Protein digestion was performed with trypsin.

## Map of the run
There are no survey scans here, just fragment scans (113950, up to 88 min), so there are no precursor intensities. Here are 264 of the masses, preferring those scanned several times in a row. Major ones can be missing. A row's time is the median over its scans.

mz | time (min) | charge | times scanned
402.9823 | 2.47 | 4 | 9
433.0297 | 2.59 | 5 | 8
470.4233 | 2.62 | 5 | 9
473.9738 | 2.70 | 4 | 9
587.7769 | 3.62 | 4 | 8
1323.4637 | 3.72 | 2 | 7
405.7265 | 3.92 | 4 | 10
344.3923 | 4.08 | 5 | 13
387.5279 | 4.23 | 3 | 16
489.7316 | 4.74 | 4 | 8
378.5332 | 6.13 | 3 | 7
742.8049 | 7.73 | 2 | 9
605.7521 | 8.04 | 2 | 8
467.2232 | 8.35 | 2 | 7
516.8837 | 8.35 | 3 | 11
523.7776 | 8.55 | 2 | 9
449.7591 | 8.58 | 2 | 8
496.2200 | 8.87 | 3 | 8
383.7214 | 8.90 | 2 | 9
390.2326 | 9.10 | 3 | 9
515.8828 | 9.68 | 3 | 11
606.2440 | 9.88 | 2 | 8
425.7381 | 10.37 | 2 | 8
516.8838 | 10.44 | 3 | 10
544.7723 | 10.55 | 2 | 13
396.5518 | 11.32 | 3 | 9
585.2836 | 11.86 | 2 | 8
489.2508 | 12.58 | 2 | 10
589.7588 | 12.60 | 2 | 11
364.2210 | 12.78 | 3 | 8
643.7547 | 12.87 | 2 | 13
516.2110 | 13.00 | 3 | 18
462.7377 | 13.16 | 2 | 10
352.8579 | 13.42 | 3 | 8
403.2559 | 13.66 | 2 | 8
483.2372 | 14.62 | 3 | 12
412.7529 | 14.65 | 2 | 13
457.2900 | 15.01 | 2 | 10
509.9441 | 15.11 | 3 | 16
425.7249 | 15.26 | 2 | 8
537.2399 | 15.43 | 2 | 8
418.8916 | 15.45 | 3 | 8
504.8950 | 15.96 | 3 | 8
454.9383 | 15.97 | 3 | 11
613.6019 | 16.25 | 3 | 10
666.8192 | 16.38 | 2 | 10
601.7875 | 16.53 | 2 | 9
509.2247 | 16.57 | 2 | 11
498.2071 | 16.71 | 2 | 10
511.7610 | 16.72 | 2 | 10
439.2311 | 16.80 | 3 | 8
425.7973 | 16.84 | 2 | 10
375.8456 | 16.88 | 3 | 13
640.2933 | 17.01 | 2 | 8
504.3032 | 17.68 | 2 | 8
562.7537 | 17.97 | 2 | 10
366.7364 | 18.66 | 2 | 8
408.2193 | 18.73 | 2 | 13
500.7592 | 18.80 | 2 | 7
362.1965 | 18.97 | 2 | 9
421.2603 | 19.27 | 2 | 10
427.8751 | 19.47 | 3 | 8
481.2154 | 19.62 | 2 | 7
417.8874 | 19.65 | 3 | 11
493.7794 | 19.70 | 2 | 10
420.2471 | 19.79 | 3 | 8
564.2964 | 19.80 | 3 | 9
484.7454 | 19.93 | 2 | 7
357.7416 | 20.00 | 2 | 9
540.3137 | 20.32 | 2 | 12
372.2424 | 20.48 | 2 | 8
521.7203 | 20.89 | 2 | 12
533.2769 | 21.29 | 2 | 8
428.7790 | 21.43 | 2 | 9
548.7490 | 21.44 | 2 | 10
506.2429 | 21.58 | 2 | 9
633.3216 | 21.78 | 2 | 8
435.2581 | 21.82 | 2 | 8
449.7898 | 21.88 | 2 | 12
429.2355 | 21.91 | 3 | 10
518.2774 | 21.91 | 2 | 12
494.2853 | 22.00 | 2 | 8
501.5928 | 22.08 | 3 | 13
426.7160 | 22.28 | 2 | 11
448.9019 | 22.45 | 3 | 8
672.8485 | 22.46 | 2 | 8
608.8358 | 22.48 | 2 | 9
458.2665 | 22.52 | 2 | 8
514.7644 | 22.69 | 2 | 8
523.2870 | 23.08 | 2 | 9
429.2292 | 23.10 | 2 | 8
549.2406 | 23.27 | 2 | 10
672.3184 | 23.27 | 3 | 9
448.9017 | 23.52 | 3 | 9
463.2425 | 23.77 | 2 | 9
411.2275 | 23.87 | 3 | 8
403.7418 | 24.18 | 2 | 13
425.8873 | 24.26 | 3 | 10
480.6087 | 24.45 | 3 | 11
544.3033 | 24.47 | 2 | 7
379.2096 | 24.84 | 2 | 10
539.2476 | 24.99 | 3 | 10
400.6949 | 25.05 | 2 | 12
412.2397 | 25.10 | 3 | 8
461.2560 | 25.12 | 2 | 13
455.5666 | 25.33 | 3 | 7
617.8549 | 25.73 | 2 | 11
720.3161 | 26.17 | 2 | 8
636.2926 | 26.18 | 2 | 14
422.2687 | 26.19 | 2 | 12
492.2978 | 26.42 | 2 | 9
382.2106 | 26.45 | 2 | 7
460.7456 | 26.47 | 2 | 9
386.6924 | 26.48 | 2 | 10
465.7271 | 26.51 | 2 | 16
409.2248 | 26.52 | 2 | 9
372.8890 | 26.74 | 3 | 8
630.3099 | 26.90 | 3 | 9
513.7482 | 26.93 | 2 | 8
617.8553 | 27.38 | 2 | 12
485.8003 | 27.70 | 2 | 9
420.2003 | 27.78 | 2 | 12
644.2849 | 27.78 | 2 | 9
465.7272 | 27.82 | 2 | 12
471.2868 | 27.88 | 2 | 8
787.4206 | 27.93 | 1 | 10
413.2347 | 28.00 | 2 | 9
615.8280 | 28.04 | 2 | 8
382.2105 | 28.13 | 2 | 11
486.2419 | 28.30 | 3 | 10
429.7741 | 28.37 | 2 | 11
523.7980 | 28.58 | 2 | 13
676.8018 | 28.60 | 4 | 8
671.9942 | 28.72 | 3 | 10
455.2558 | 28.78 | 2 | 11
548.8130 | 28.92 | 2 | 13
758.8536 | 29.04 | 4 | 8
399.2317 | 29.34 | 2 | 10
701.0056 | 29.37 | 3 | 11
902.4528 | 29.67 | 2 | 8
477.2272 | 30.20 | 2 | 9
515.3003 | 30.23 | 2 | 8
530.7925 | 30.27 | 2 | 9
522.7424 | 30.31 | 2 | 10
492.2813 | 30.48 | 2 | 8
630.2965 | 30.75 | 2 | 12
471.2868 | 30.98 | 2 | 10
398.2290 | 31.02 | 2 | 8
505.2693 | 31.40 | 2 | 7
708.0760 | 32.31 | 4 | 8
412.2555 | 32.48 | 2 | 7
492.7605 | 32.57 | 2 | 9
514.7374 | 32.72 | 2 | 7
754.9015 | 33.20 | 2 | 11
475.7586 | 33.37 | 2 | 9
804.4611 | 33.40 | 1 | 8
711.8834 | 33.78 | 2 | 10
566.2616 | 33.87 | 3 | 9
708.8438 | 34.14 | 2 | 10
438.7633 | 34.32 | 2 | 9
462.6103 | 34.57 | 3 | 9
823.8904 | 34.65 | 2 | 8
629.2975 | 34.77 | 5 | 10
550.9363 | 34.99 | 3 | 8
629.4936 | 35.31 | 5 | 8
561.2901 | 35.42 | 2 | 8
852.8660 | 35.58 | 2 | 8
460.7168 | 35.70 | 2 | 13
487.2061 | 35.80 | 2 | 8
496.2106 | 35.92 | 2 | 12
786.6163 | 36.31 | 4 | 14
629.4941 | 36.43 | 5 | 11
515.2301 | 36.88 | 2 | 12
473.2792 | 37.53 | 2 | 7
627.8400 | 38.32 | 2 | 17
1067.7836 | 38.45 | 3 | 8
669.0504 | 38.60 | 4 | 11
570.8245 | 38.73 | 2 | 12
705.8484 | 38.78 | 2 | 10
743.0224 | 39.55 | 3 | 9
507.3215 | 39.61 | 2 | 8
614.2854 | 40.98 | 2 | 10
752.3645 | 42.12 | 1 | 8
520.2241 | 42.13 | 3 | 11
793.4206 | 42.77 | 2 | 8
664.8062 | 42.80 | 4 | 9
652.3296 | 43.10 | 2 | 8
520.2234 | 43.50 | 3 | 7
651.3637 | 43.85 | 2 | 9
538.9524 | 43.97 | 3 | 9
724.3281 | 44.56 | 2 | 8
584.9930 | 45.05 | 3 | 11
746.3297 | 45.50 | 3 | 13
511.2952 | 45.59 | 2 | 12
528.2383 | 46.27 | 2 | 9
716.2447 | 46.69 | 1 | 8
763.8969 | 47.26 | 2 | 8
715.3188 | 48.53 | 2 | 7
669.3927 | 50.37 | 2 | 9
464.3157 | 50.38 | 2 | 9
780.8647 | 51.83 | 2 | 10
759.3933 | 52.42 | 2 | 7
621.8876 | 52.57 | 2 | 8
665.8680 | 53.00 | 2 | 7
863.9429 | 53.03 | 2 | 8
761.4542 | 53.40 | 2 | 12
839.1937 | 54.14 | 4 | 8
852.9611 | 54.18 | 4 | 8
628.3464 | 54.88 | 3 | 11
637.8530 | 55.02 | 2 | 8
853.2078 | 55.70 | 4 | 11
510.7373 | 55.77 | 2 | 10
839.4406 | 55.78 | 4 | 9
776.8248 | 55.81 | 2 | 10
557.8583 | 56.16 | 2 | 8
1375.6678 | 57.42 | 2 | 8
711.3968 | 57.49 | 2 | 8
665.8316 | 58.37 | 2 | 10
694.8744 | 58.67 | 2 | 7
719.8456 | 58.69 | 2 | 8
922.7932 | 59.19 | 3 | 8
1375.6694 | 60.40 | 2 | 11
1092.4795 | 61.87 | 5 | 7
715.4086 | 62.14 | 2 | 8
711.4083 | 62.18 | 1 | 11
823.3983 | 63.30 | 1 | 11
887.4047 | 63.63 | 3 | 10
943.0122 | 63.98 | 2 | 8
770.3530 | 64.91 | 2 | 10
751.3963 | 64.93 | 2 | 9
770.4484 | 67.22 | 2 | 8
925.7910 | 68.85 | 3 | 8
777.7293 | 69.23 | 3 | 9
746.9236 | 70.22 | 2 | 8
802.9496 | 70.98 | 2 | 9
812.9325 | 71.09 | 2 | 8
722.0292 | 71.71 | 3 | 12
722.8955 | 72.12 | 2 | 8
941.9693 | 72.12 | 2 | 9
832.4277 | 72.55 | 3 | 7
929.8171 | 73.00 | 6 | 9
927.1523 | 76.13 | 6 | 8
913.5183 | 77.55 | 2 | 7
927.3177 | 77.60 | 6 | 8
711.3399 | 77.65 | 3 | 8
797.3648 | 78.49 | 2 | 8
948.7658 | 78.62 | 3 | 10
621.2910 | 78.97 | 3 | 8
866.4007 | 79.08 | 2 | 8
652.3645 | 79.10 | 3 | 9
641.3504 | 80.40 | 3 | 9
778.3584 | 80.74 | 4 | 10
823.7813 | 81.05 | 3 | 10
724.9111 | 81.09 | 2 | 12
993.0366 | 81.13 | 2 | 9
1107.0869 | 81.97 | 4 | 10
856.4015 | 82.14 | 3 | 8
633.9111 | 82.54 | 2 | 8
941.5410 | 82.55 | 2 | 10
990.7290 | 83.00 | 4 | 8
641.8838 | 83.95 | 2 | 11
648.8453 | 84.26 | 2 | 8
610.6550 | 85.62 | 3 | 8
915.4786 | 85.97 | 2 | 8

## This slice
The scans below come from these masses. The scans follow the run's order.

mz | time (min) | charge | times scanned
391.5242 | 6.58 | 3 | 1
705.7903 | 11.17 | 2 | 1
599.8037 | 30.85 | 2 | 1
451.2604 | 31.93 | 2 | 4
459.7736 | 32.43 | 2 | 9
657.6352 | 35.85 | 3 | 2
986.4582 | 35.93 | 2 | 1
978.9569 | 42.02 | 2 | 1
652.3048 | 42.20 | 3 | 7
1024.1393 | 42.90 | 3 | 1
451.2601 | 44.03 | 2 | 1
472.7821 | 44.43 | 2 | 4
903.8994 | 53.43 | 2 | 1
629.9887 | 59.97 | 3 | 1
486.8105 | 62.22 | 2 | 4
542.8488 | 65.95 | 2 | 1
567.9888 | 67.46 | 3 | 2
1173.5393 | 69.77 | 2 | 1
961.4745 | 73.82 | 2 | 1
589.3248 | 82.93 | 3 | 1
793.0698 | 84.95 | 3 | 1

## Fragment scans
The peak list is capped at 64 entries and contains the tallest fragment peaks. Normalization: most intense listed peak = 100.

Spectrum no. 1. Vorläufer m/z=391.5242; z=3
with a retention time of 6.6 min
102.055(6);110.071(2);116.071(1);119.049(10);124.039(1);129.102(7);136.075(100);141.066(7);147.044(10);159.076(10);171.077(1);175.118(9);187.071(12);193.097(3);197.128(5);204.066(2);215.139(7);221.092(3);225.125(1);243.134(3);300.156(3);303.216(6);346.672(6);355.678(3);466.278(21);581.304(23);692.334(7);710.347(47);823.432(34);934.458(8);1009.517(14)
Possible identities:
#1 YGEIEDYKR (99%)
Fragment ions:
| m/z | ion |
|---|---|
| 102.055 | immonium E |
| 136.075 | immonium Y |
| 159.076 | int. GE-CO |
| 175.118 | y1 |
| 187.071 | int. GE |
| 193.097 | a2 |
| 215.139 | int. EI-CO |
| 221.092 | b2 |
| 225.125 | int. EI-H2O |
| 243.134 | int. EI |
| 300.156 | int. GEI |
| 303.216 | y2 |
| 346.672 | y5-H2O^2 |
| 355.678 | y5^2 |
| 466.278 | y3 |
| 581.304 | y4 |
| 692.334 | y5-H2O |
| 710.347 | y5 |
| 823.432 | y6 |
| 934.458 | y7-H2O |

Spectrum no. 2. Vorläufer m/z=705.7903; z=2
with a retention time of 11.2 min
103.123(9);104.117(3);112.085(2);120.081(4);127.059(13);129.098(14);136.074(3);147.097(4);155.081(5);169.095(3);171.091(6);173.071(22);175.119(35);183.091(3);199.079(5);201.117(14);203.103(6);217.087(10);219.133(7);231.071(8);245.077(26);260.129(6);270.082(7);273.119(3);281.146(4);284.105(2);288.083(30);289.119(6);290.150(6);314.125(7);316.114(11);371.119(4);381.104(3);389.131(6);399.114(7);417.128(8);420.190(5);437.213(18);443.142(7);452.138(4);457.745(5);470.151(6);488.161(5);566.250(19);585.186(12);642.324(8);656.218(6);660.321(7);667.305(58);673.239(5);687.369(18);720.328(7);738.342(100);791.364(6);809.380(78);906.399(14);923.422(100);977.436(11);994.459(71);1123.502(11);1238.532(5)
Possible identities:
#1 GDDEANAATEFDR (99%)
Fragment ions:
| m/z | ion |
|---|---|
| 120.081 | immonium F |
| 175.119 | y1 |
| 245.077 | int. DE |
| 273.119 | y2-NH3 |
| 288.083 | b3 |
| 316.114 | int. DEA |
| 389.131 | a4 |
| 399.114 | b4-H2O |
| 417.128 | b4 |
| 420.190 | y3-NH3 |
| 437.213 | y3 |
| 470.151 | b5-H2O |
| 488.161 | b5 |
| 656.218 | b7-NH3 |
| 667.305 | y5 |
| 673.239 | b7 |
| 720.328 | y6-H2O |
| 738.342 | y6 |
| 791.364 | y7-H2O |
| 809.380 | y7 |
| 906.399 | y8-NH3 |
| 923.422 | y8 |
| 977.436 | y9-NH3 |
| 994.459 | y9 |
| 1123.502 | y10 |
| 1238.532 | y11 |

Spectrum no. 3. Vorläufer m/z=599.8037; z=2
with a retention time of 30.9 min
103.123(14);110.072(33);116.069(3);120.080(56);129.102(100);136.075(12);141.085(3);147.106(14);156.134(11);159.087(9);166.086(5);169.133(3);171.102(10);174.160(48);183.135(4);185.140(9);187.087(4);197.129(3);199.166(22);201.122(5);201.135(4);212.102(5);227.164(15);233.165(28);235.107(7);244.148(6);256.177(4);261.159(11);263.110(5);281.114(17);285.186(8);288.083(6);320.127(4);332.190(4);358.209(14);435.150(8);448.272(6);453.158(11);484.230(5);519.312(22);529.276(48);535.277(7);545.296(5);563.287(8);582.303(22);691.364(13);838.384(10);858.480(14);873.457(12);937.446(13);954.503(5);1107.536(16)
Possible identities:
#1 FIVGM(+15.99)EFPNK at M+1 (50%)
#2 another sequence or form (50%)
Fragment ions:
| m/z | ion |
|---|---|
| 120.080 | immonium F |
| 129.102 | y1-H2O |
| 233.165 | a2 |
| 261.159 | b2 |
| 358.209 | y3 |
| 838.384 | y7 |
| 873.457 | b8-CH4SO |
| 937.446 | b8 |

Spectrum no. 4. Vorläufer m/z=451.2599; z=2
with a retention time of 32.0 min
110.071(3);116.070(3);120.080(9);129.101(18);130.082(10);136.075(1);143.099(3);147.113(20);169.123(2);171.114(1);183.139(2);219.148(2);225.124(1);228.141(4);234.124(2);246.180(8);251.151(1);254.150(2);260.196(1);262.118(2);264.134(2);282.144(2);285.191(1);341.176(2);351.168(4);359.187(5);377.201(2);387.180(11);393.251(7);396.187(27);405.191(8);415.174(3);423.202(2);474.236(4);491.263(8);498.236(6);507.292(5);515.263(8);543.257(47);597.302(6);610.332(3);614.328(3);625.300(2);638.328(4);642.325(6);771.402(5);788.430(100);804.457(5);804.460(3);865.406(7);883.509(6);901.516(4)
Possible identities:
#1 LQ(-17.03)GLNFVK (75%)
#2 another sequence or form (25%)
Fragment ions:
| m/z | ion |
|---|---|
| 120.080 | immonium F |
| 129.101 | y1-H2O |
| 147.113 | y1 |
| 171.114 | int. GL |
| 225.124 | b2 |
| 234.124 | int. NF-CO |
| 246.180 | y2 |
| 254.150 | y4^2 |
| 262.118 | int. NF |
| 264.134 | b3-H2O |
| 282.144 | b3 |
| 393.251 | y3 |
| 396.187 | int. Q(-17.03)GLN |
| 491.263 | b5-H2O |
| 507.292 | y4 |
| 638.328 | b6-H2O |
| 771.402 | y7-NH3 |
| 788.430 | y7 |
| 901.516 | p |

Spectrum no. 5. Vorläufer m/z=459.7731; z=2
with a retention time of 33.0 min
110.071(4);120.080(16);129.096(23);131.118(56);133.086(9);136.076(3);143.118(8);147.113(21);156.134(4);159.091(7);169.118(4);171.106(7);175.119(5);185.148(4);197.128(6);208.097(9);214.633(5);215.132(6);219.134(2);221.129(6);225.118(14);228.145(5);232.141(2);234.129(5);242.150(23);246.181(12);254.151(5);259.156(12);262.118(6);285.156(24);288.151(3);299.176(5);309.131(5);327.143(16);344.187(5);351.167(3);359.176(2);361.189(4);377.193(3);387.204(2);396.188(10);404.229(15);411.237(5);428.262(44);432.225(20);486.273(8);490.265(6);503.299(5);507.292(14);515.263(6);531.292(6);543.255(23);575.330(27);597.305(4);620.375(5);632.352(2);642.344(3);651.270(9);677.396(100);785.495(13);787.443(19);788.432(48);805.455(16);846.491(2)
Possible identities:
#1 LQGLNFVK (99%)
Fragment ions:
| m/z | ion |
|---|---|
| 120.080 | immonium F |
| 147.113 | y1 |
| 242.150 | b2 |
| 246.181 | y2 |
| 254.151 | y4^2 |
| 285.156 | int. GLN |
| 361.189 | int. NFV |
| 432.225 | int. GLNF |
| 490.265 | y4-NH3 |
| 507.292 | y4 |
| 620.375 | y5 |
| 677.396 | y6 |
| 788.432 | y7-NH3 |
| 805.455 | y7 |

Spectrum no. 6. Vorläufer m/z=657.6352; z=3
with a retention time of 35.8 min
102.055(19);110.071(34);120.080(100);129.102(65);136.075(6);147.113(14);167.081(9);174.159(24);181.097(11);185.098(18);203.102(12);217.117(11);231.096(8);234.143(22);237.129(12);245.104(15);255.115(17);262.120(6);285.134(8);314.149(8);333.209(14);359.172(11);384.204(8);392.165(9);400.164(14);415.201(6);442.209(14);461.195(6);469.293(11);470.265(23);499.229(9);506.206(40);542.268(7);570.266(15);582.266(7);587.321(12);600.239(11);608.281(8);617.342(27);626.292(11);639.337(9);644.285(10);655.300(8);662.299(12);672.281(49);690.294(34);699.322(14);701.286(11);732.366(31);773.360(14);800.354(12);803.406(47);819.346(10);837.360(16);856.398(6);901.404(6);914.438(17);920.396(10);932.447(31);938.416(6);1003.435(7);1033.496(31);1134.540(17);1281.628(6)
Possible identities:
#1 M(+15.99)PFNPSFTTEADFHVSK (98%)
Fragment ions:
| m/z | ion |
|---|---|
| 102.055 | immonium E |
| 110.071 | immonium H |
| 120.080 | immonium F |
| 129.102 | y1-H2O |
| 147.113 | y1 |
| 181.097 | b2-CH4SO |
| 203.102 | int. TT |
| 217.117 | y2-NH3 |
| 231.096 | int. TE |
| 234.143 | y2 |
| 262.120 | int. FN |
| 285.134 | int. FH |
| 333.209 | y3 |
| 359.172 | int. PFN |
| 384.204 | int. FHV |
| 392.165 | b3 |
| 400.164 | int. DFH |
| 442.209 | b4-CH4SO |
| 470.265 | y4 |
| 499.229 | int. DFHV |
| 506.206 | b4 |
| 617.342 | y5 |
| 626.292 | b6-CH4SO |
| 662.299 | a6 |
| 672.281 | b6-H2O |
| 690.294 | b6 |
| 732.366 | y6 |
| 773.360 | b7-CH4SO |
| 803.406 | y7 |
| 819.346 | b7-H2O |
| 837.360 | b7 |
| 914.438 | y8-H2O |
| 920.396 | b8-H2O |
| 932.447 | y8 |
| 938.416 | b8 |
| 1033.496 | y9 |
| 1134.540 | y10 |
| 1281.628 | y11 |

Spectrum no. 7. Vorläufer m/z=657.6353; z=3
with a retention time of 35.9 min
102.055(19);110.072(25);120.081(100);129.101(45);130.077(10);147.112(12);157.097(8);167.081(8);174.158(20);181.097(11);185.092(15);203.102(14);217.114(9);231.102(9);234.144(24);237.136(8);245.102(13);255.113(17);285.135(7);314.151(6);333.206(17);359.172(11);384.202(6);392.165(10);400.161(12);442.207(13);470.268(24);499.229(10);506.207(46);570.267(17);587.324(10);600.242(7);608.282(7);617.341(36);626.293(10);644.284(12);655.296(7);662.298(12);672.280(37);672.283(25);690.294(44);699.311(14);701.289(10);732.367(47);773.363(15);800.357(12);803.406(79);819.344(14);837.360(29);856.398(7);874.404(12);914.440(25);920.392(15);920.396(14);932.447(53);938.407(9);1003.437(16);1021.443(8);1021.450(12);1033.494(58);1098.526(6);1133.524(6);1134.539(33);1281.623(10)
Same precursor as scan 6 and at about the same time. Recurring here: that scan's y4, y5, y6, y7, y8, y9, y10 and y11.
Possible identities:
#1 M(+15.99)PFNPSFTTEADFHVSK (98%)
Fragment ions:
| m/z | ion |
|---|---|
| 102.055 | immonium E |
| 110.072 | immonium H |
| 120.081 | immonium F |
| 129.101 | y1-H2O |
| 147.112 | y1 |
| 157.097 | int. PS-CO |
| 167.081 | int. PS-H2O |
| 181.097 | b2-CH4SO |
| 185.092 | int. PS |
| 203.102 | int. TT |
| 234.144 | y2 |
| 237.136 | int. HV |
| 285.135 | int. FH |
| 359.172 | int. PFN |
| 384.202 | int. FHV |
| 392.165 | b3 |
| 400.161 | int. DFH |
| 442.207 | b4-CH4SO |
| 470.268 | y4 |
| 499.229 | int. DFHV |
| 506.207 | b4 |
| 617.341 | y5 |
| 626.293 | b6-CH4SO |
| 662.298 | a6 |
| 672.280 | b6-H2O |
| 690.294 | b6 |
| 732.367 | y6 |
| 773.363 | b7-CH4SO |
| 803.406 | y7 |
| 819.344 | b7-H2O |
| 837.360 | b7 |
| 874.404 | b8-CH4SO |
| 914.440 | y8-H2O |
| 920.396 | b8-H2O |
| 932.447 | y8 |
| 938.407 | b8 |
| 1021.443 | b9-H2O |
| 1033.494 | y9 |
| 1134.539 | y10 |
| 1281.623 | y11 |

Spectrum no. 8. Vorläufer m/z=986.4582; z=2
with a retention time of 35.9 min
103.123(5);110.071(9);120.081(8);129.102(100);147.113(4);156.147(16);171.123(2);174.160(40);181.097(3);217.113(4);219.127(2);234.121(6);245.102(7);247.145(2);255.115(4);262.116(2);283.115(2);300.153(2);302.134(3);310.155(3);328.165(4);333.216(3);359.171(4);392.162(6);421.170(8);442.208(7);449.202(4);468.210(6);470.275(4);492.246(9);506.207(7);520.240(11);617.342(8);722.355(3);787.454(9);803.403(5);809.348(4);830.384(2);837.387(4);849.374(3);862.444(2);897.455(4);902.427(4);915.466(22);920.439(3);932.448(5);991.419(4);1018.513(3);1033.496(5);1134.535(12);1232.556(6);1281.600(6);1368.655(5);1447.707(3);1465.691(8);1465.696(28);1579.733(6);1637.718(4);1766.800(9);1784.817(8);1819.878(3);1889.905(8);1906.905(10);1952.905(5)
Possible identities:
#1 M(+15.99)PFNPSFTTEADFHVSK at M+1 (65%)
#2 MP(+15.99)FNPSFTTEADFHVSK at M+1 (35%)
Positional isomers that this scan does not fully resolve.
Fragment ions, assuming the first:
| m/z | ion |
|---|---|
| 110.071 | immonium H |
| 120.081 | immonium F |
| 129.102 | y1-H2O |
| 147.113 | y1 |
| 181.097 | b2-CH4SO |
| 302.134 | int. TEA |
| 328.165 | b3-CH4SO |
| 333.216 | y3 |
| 359.171 | int. PFN |
| 392.162 | b3 |
| 442.208 | b4-CH4SO |
| 470.275 | y4 |
| 506.207 | b4 |
| 617.342 | y5 |
| 803.403 | y7 |
| 932.448 | y8 |
| 1033.496 | y9 |
| 1134.535 | y10 |
| 1281.600 | y11 |
| 1368.655 | y12 |
| 1447.707 | y13-H2O |
| 1465.696 | y13 |
| 1579.733 | y14 |

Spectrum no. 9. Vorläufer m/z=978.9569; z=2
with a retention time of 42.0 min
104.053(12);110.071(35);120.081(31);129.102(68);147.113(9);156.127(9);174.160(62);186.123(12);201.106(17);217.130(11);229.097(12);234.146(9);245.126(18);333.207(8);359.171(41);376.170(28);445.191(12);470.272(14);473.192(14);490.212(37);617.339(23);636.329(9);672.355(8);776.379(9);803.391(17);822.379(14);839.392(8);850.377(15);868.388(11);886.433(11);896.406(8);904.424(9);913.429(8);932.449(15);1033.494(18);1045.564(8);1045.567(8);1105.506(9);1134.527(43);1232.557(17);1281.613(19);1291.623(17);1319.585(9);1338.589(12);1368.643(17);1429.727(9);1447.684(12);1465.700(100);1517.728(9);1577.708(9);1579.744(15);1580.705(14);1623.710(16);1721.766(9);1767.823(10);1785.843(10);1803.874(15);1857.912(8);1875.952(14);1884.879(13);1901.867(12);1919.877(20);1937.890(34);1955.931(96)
Possible identities:
#1 MPFNPSFTTEADFHVSK at M+2 (99%)
Fragment ions:
| m/z | ion |
|---|---|
| 104.053 | immonium M |
| 110.071 | immonium H |
| 120.081 | immonium F |
| 129.102 | y1-H2O |
| 147.113 | y1 |
| 201.106 | a2 |
| 229.097 | b2 |
| 234.146 | y2 |
| 359.171 | int. PFN |
| 376.170 | b3 |
| 470.272 | y4 |
| 473.192 | b4-NH3 |
| 490.212 | b4 |
| 617.339 | y5 |
| 932.449 | y8 |
| 1033.494 | y9 |
| 1134.527 | y10 |
| 1281.613 | y11 |
| 1368.643 | y12 |
| 1447.684 | y13-H2O |
| 1465.700 | y13 |
| 1579.744 | y14 |
| 1721.766 | b15 |

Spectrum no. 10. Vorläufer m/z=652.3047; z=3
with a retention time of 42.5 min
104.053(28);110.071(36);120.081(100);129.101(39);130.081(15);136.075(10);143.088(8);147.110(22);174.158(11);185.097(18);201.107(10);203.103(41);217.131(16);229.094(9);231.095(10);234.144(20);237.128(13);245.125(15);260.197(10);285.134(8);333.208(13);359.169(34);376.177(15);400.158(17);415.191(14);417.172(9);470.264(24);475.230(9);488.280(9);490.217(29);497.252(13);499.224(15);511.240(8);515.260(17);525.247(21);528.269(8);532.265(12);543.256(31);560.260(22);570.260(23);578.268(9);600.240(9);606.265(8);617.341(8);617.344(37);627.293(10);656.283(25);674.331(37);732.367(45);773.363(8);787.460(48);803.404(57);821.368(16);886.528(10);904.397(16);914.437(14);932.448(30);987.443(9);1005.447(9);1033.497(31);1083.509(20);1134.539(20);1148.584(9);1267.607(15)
Against scan 6, the neutral mass is about 15.99 Da lighter. Shared peaks include scan 6's y3, y4, y5, y6, y7, y8, y9 and y10. Moved by the same mass: that scan's b4 to 490.217, b7 to 821.368.
Possible identities:
#1 MPFNPSFTTEADFHVSK (99%)
Fragment ions:
| m/z | ion |
|---|---|
| 104.053 | immonium M |
| 110.071 | immonium H |
| 120.081 | immonium F |
| 129.101 | y1-H2O |
| 147.110 | y1 |
| 201.107 | a2 |
| 203.103 | int. TT |
| 234.144 | y2 |
| 285.134 | int. FH |
| 333.208 | y3 |
| 359.169 | int. PFN |
| 400.158 | int. DFH |
| 470.264 | y4 |
| 490.217 | b4 |
| 543.256 | int. PFNPS |
| 617.341 | y5 |
| 656.283 | b6-H2O |
| 732.367 | y6 |
| 803.404 | y7 |
| 821.368 | b7 |
| 904.397 | b8-H2O |
| 914.437 | y8-H2O |
| 932.448 | y8 |
| 1005.447 | b9-H2O |
| 1033.497 | y9 |
| 1134.539 | y10 |

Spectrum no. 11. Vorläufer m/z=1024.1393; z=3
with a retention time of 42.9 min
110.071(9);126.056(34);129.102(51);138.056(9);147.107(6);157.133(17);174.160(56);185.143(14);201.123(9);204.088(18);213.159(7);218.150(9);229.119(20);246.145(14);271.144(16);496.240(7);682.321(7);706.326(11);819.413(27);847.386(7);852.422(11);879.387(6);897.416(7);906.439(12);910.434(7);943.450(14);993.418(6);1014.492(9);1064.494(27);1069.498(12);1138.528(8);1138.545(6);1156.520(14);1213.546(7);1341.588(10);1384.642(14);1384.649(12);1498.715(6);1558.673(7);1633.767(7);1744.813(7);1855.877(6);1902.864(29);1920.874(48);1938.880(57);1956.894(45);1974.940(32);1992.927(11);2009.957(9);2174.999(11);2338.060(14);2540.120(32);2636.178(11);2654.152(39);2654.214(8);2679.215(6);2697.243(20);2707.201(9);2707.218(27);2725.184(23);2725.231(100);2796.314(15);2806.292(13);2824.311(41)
Possible identities:
#1 GPSQAQHISYSLDGGYTFQHYSDNAVLD (85%)
#2 another sequence or form (15%)
Fragment ions:
| m/z | ion |
|---|---|
| 110.071 | immonium H |
| 229.119 | y2-H2O |
| 706.326 | b7 |
| 819.413 | b8 |
| 879.387 | y8-NH3 |
| 906.439 | b9 |
| 1069.498 | b10 |
| 1138.528 | b11-H2O |
| 1156.520 | b11 |
| 1384.649 | b13 |
| 1498.715 | b15 |
| 1744.813 | b17-H2O |
| 2174.999 | b20 |
| 2338.060 | b21 |
| 2540.120 | b23 |
| 2636.178 | b24-H2O |
| 2654.152 | b24 |
| 2707.201 | b25-H2O |
| 2725.184 | b25 |
| 2806.292 | b26-H2O |
| 2824.311 | b26 |

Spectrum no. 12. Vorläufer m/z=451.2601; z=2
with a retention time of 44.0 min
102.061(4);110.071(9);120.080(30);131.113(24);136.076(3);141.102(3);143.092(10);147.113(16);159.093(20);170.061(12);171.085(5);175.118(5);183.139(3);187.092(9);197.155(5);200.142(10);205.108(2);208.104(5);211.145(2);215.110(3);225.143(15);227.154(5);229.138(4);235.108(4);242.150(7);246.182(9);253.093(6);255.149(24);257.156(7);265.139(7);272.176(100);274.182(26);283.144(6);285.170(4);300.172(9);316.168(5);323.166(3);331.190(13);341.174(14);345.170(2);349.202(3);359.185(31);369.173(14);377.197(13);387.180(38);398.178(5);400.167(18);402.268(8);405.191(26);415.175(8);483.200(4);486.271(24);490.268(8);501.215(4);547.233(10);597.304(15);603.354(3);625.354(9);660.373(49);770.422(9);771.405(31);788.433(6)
Against scan 5, the neutral mass is about 17.03 Da lighter. Shared peaks include that scan's b2, y1 and y2. Shifted by that mass: scan 5's y4 to 490.268, y5 to 603.354, y6 to 660.373, y7 to 788.433.
Possible identities:
#1 LQGLN(-17.03)FVK (70%)
#2 another sequence or form (30%)
Fragment ions:
| m/z | ion |
|---|---|
| 120.080 | immonium F |
| 147.113 | y1 |
| 242.150 | b2 |
| 246.182 | y2 |
| 490.268 | y4 |
| 603.354 | y5 |
| 660.373 | y6 |
| 771.405 | y7-NH3 |
| 788.433 | y7 |

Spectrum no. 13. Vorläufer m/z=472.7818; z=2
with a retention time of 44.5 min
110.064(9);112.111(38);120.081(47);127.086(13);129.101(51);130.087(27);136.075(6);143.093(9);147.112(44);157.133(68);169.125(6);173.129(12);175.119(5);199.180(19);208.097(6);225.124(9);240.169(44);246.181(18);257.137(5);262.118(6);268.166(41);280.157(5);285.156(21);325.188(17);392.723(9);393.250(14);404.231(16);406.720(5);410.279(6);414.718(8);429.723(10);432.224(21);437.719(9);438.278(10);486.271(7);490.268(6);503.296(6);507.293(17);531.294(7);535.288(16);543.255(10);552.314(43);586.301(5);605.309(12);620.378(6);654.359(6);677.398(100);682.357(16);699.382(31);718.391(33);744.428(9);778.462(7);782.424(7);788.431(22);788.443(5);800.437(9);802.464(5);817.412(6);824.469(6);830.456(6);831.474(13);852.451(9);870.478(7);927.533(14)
Compared with scan 5, the neutral mass is about 26.02 Da heavier. Shared peaks include that scan's y1, y2, y4, y5 and y6. Moved by the same mass: scan 5's b2 to 268.166.
Possible identities:
#1 (+26.02)-LQGLNFVK (90%)
Fragment ions:
| m/z | ion |
|---|---|
| 112.111 | a1 |
| 120.081 | immonium F |
| 129.101 | y1-H2O |
| 130.087 | y1-NH3 |
| 147.112 | y1 |
| 240.169 | a2 |
| 246.181 | y2 |
| 262.118 | int. NF |
| 268.166 | b2 |
| 285.156 | int. GLN |
| 325.188 | b3 |
| 393.250 | y3 |
| 432.224 | int. GLNF |
| 490.268 | y4-NH3 |
| 507.293 | y4 |
| 535.288 | b5-NH3 |
| 552.314 | b5 |
| 620.378 | y5 |
| 677.398 | y6 |
| 682.357 | b6-NH3 |
| 699.382 | b6 |
| 788.431 | y7-NH3 |

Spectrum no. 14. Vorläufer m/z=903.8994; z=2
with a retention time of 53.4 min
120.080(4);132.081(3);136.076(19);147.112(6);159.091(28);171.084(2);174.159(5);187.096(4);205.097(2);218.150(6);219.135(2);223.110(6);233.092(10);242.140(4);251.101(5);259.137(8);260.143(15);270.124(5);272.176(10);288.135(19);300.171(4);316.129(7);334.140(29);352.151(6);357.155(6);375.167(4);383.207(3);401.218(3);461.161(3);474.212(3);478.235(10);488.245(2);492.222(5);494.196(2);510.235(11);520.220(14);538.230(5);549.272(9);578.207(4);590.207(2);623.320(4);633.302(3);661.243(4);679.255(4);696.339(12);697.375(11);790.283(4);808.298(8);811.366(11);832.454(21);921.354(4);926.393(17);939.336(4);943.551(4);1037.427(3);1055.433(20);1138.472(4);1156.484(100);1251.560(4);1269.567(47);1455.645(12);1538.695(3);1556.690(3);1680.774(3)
Possible identities:
#1 YSTWITEDDFAEMAK (99%)
Fragment ions:
| m/z | ion |
|---|---|
| 120.080 | immonium F |
| 136.076 | immonium Y |
| 147.112 | y1 |
| 159.091 | immonium W |
| 218.150 | y2 |
| 223.110 | a2 |
| 233.092 | b2-H2O |
| 251.101 | b2 |
| 270.124 | int. TW-H2O |
| 272.176 | int. WI-CO |
| 288.135 | int. TW |
| 300.171 | int. WI |
| 334.140 | b3-H2O |
| 352.151 | b3 |
| 357.155 | int. STW-H2O |
| 375.167 | int. STW |
| 383.207 | int. TWI-H2O |
| 401.218 | int. TWI |
| 478.235 | y4 |
| 510.235 | a4 |
| 520.220 | b4-H2O |
| 538.230 | b4 |
| 549.272 | y5 |
| 633.302 | b5-H2O |
| 696.339 | y6 |
| 811.366 | y7 |
| 926.393 | y8 |
| 1037.427 | y9-H2O |
| 1055.433 | y9 |
| 1138.472 | y10-H2O |
| 1156.484 | y10 |
| 1251.560 | y11-H2O |
| 1269.567 | y11 |
| 1455.645 | y12 |
| 1538.695 | y13-H2O |
| 1556.690 | y13 |

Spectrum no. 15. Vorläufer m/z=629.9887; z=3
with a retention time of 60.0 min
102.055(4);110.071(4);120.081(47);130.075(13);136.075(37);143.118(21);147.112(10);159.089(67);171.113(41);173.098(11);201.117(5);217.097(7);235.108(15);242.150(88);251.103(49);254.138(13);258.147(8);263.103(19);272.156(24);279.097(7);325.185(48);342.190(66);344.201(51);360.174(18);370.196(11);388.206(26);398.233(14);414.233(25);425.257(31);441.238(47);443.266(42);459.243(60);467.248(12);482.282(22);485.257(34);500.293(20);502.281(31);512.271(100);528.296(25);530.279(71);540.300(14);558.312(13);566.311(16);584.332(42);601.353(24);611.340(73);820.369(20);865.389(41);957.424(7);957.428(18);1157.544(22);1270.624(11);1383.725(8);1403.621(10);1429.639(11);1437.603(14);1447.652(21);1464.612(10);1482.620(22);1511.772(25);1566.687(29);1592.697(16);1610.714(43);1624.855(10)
Possible identities: no peptide assigned
Seems to contain ions of: FDLGALLSLHGEASAEEK [z=3] - y1 147.112, b2 263.103, y8 820.369, y9 957.428, y11 1157.544, y12 1270.624, y15 1511.772, y16 1624.855

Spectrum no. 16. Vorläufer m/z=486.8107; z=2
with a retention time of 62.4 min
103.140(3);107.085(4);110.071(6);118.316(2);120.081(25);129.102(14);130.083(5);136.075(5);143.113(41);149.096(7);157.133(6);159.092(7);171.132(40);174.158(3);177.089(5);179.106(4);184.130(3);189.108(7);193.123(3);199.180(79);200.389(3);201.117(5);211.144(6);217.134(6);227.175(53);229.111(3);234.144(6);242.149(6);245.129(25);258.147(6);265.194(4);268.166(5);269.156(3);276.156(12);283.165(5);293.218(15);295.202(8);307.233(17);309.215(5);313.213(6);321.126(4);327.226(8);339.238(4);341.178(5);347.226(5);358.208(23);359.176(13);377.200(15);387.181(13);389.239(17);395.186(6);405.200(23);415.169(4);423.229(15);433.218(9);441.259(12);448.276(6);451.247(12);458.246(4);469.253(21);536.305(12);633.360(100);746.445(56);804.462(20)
Possible identities:
#1 LLLPFLEK (99%)
Fragment ions:
| m/z | ion |
|---|---|
| 120.081 | immonium F |
| 129.102 | y1-H2O |
| 199.180 | a2 |
| 211.144 | int. LP |
| 217.134 | int. PF-CO |
| 227.175 | b2 |
| 245.129 | int. PF |
| 258.147 | y2-H2O |
| 276.156 | y2 |
| 389.239 | y3 |
| 536.305 | y4 |
| 633.360 | y5 |
| 746.445 | y6 |

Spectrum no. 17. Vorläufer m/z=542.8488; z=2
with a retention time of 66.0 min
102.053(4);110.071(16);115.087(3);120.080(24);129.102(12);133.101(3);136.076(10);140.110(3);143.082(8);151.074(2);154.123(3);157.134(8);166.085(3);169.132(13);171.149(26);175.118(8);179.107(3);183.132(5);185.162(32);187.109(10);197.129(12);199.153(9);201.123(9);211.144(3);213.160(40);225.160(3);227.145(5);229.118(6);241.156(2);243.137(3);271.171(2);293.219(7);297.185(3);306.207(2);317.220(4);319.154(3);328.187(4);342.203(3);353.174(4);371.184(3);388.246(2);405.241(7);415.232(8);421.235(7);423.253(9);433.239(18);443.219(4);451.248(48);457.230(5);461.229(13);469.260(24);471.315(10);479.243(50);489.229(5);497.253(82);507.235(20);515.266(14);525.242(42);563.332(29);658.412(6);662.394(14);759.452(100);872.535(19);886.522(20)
Possible identities:
#1 VLLPVFALGR (35%)
#2 VLIPVFALGR (35%)
#3 another sequence or form (30%)
I/L variants: identical fragment masses.
Fragment ions, assuming the first:
| m/z | ion |
|---|---|
| 120.080 | immonium F |
| 175.118 | y1 |
| 185.162 | a2 |
| 213.160 | b2 |
| 415.232 | int. PVFA |
| 563.332 | y5 |
| 662.394 | y6 |
| 759.452 | y7 |
| 872.535 | y8 |

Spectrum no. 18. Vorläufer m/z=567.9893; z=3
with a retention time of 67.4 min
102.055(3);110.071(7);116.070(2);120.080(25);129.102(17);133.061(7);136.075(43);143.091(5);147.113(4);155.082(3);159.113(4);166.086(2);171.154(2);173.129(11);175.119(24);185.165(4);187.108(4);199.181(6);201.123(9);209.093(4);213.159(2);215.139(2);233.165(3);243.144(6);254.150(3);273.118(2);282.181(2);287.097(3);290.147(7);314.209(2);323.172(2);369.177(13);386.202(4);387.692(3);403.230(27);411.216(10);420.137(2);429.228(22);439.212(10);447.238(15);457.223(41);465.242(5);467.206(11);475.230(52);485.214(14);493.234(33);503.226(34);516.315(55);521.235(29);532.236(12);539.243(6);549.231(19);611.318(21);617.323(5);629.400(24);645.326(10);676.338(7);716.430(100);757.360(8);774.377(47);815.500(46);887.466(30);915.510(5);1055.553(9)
Possible identities:
#1 NKPGVDYLVSLIIDR (99%)
Fragment ions:
| m/z | ion |
|---|---|
| 136.075 | immonium Y |
| 155.082 | int. PG |
| 159.113 | int. VS-CO |
| 173.129 | int. SL-CO |
| 175.119 | y1 |
| 185.165 | int. LV-CO |
| 187.108 | int. VS |
| 201.123 | int. SL |
| 213.159 | int. LV |
| 243.144 | b2 |
| 254.150 | int. PGV |
| 273.118 | y2-NH3 |
| 290.147 | y2 |
| 314.209 | int. SLI |
| 323.172 | b3-NH3 |
| 369.177 | int. PGVD |
| 386.202 | y3-NH3 |
| 387.692 | b7^2 |
| 403.230 | y3 |
| 516.315 | y4 |
| 611.318 | b6 |
| 629.400 | y5 |
| 645.326 | int. PGVDYL |
| 716.430 | y6 |
| 757.360 | b7-NH3 |
| 774.377 | b7 |
| 815.500 | y7 |
| 887.466 | b8 |
| 1055.553 | b10-H2O |

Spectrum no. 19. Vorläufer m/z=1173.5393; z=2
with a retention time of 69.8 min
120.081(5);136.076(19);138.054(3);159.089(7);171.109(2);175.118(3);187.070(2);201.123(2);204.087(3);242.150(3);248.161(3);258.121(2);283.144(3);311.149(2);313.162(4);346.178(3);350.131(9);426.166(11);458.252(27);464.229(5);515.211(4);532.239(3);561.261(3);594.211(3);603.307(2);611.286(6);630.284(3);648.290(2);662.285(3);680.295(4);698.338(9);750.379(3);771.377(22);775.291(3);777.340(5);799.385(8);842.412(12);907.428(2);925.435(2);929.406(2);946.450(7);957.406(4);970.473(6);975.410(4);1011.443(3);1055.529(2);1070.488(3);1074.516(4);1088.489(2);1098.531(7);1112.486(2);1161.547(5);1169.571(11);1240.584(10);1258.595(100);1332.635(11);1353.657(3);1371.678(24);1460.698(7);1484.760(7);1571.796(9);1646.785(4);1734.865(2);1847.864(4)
Possible identities:
#1 GEYFDYSLLPSQFTSFSETK (99%)
Fragment ions:
| m/z | ion |
|---|---|
| 120.081 | immonium F |
| 136.076 | immonium Y |
| 187.070 | b2 |
| 201.123 | int. SL |
| 248.161 | y2 |
| 350.131 | b3 |
| 426.166 | int. YFD |
| 464.229 | y4 |
| 594.211 | b5-H2O |
| 698.338 | y6 |
| 775.291 | b6 |
| 799.385 | y7 |
| 925.435 | y16^2 |
| 946.450 | y8 |
| 957.406 | b8-H2O |
| 975.410 | b8 |
| 1070.488 | b9-H2O |
| 1074.516 | y9 |
| 1088.489 | b9 |
| 1161.547 | y10 |
| 1240.584 | y11-H2O |
| 1258.595 | y11 |
| 1353.657 | y12-H2O |
| 1371.678 | y12 |
| 1484.760 | y13 |
| 1571.796 | y14 |
| 1734.865 | y15 |

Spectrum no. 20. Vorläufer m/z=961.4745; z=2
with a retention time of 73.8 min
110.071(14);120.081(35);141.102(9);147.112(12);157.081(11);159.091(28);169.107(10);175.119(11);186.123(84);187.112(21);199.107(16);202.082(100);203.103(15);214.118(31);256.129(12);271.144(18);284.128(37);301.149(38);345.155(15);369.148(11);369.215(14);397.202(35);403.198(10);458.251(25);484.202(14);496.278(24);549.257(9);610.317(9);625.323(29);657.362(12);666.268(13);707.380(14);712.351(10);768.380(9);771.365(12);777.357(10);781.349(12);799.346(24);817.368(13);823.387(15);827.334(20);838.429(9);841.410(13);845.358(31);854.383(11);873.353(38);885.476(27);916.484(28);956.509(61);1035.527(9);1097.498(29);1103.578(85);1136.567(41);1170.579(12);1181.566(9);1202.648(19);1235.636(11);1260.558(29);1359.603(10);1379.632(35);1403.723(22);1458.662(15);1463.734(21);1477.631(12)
Possible identities:
#1 TGWLN(+0.98)NVTDNVFSALNR (45%)
#2 TGWLNNVTDNVFSALNR at M+1 (20%)
#3 TGWLNN(+0.98)VTDNVFSALNR (15%)
#4 another sequence or form (20%)
A deamidated peptide is hard to tell from a heavier isotope of the unmodified one.
Fragment ions, assuming the first:
| m/z | ion |
|---|---|
| 120.081 | immonium F |
| 159.091 | immonium W |
| 175.119 | y1 |
| 345.155 | b3 |
| 707.380 | y6 |
| 1035.527 | y9 |
| 1136.567 | y10 |
| 1235.636 | y11 |

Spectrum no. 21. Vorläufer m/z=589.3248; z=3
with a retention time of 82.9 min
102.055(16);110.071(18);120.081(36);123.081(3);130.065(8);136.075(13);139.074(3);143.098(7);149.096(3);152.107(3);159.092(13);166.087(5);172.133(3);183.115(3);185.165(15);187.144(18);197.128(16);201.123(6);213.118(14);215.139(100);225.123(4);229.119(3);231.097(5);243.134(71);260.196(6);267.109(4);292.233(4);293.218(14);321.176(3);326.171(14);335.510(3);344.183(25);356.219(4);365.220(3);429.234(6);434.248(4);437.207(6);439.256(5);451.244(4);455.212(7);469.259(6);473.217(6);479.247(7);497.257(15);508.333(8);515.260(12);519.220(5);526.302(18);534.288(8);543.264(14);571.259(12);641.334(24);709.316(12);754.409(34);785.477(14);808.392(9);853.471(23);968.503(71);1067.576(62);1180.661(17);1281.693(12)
Possible identities:
#1 LELETLVDVIDHELK (99%)
Fragment ions:
| m/z | ion |
|---|---|
| 102.055 | immonium E |
| 110.071 | immonium H |
| 201.123 | int. ID-CO |
| 215.139 | a2 |
| 225.123 | b2-H2O |
| 229.119 | int. ID |
| 231.097 | int. ET |
| 243.134 | b2 |
| 260.196 | y2 |
| 267.109 | int. HE |
| 326.171 | int. LET-H2O |
| 344.183 | int. LET |
| 356.219 | b3 |
| 429.234 | int. TLVD |
| 526.302 | y4 |
| 534.288 | y9^2 |
| 641.334 | y5 |
| 754.409 | y6 |
| 853.471 | y7 |
| 968.503 | y8 |
| 1067.576 | y9 |
| 1180.661 | y10 |
| 1281.693 | y11 |

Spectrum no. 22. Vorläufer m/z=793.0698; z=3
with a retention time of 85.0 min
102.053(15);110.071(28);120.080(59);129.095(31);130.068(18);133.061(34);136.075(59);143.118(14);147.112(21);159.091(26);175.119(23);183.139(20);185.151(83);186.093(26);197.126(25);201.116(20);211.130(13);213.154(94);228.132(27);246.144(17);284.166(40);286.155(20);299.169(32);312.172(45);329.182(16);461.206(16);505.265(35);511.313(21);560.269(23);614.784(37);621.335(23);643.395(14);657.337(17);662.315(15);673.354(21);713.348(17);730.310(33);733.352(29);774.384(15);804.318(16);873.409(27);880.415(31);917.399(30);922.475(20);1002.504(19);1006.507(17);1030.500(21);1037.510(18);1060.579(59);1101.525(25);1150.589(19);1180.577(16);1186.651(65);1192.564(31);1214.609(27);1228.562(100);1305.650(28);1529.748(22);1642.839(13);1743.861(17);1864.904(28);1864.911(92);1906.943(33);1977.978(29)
Possible identities:
#1 EGGIIYTITDVLDLHEWM(+15.99)VR at M+1 (80%)
#2 another sequence or form (20%)
Fragment ions:
| m/z | ion |
|---|---|
| 102.053 | a1 |
| 110.071 | immonium H |
| 136.075 | immonium Y |
| 159.091 | immonium W |
| 175.119 | y1 |
| 657.337 | y10^2 |
| 873.409 | y6 |
| 1101.525 | y8 |
| 1214.609 | y9 |
| 1529.748 | y12 |
| 1642.839 | y13 |
| 1743.861 | y14 |
| 1906.943 | y15 |

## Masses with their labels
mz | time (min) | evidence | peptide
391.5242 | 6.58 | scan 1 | YGEIEDYKR
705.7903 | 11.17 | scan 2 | GDDEANAATEFDR
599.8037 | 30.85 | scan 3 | FIVGM(+15.99)EFPNK at M+1 (uncertain)
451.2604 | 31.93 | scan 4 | LQ(-17.03)GLNFVK (uncertain)
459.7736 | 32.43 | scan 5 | LQGLNFVK
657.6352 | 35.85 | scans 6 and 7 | M(+15.99)PFNPSFTTEADFHVSK
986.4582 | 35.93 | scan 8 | M(+15.99)PFNPSFTTEADFHVSK at M+1 (site uncertain)
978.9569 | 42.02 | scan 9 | MPFNPSFTTEADFHVSK at M+2
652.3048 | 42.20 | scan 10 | MPFNPSFTTEADFHVSK
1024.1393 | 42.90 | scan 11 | GPSQAQHISYSLDGGYTFQHYSDNAVLD
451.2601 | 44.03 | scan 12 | LQGLN(-17.03)FVK (uncertain)
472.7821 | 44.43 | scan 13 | (+26.02)-LQGLNFVK
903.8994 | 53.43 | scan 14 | YSTWITEDDFAEMAK
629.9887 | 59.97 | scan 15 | unknown
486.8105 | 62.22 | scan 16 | LLLPFLEK
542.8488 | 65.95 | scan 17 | VLLPVFALGR (only a guess)
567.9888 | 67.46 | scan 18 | NKPGVDYLVSLIIDR
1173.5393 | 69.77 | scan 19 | GEYFDYSLLPSQFTSFSETK
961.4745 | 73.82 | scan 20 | TGWLN(+0.98)NVTDNVFSALNR (only a guess)
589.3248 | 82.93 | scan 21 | LELETLVDVIDHELK
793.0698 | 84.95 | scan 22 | EGGIIYTITDVLDLHEWM(+15.99)VR at M+1 (uncertain)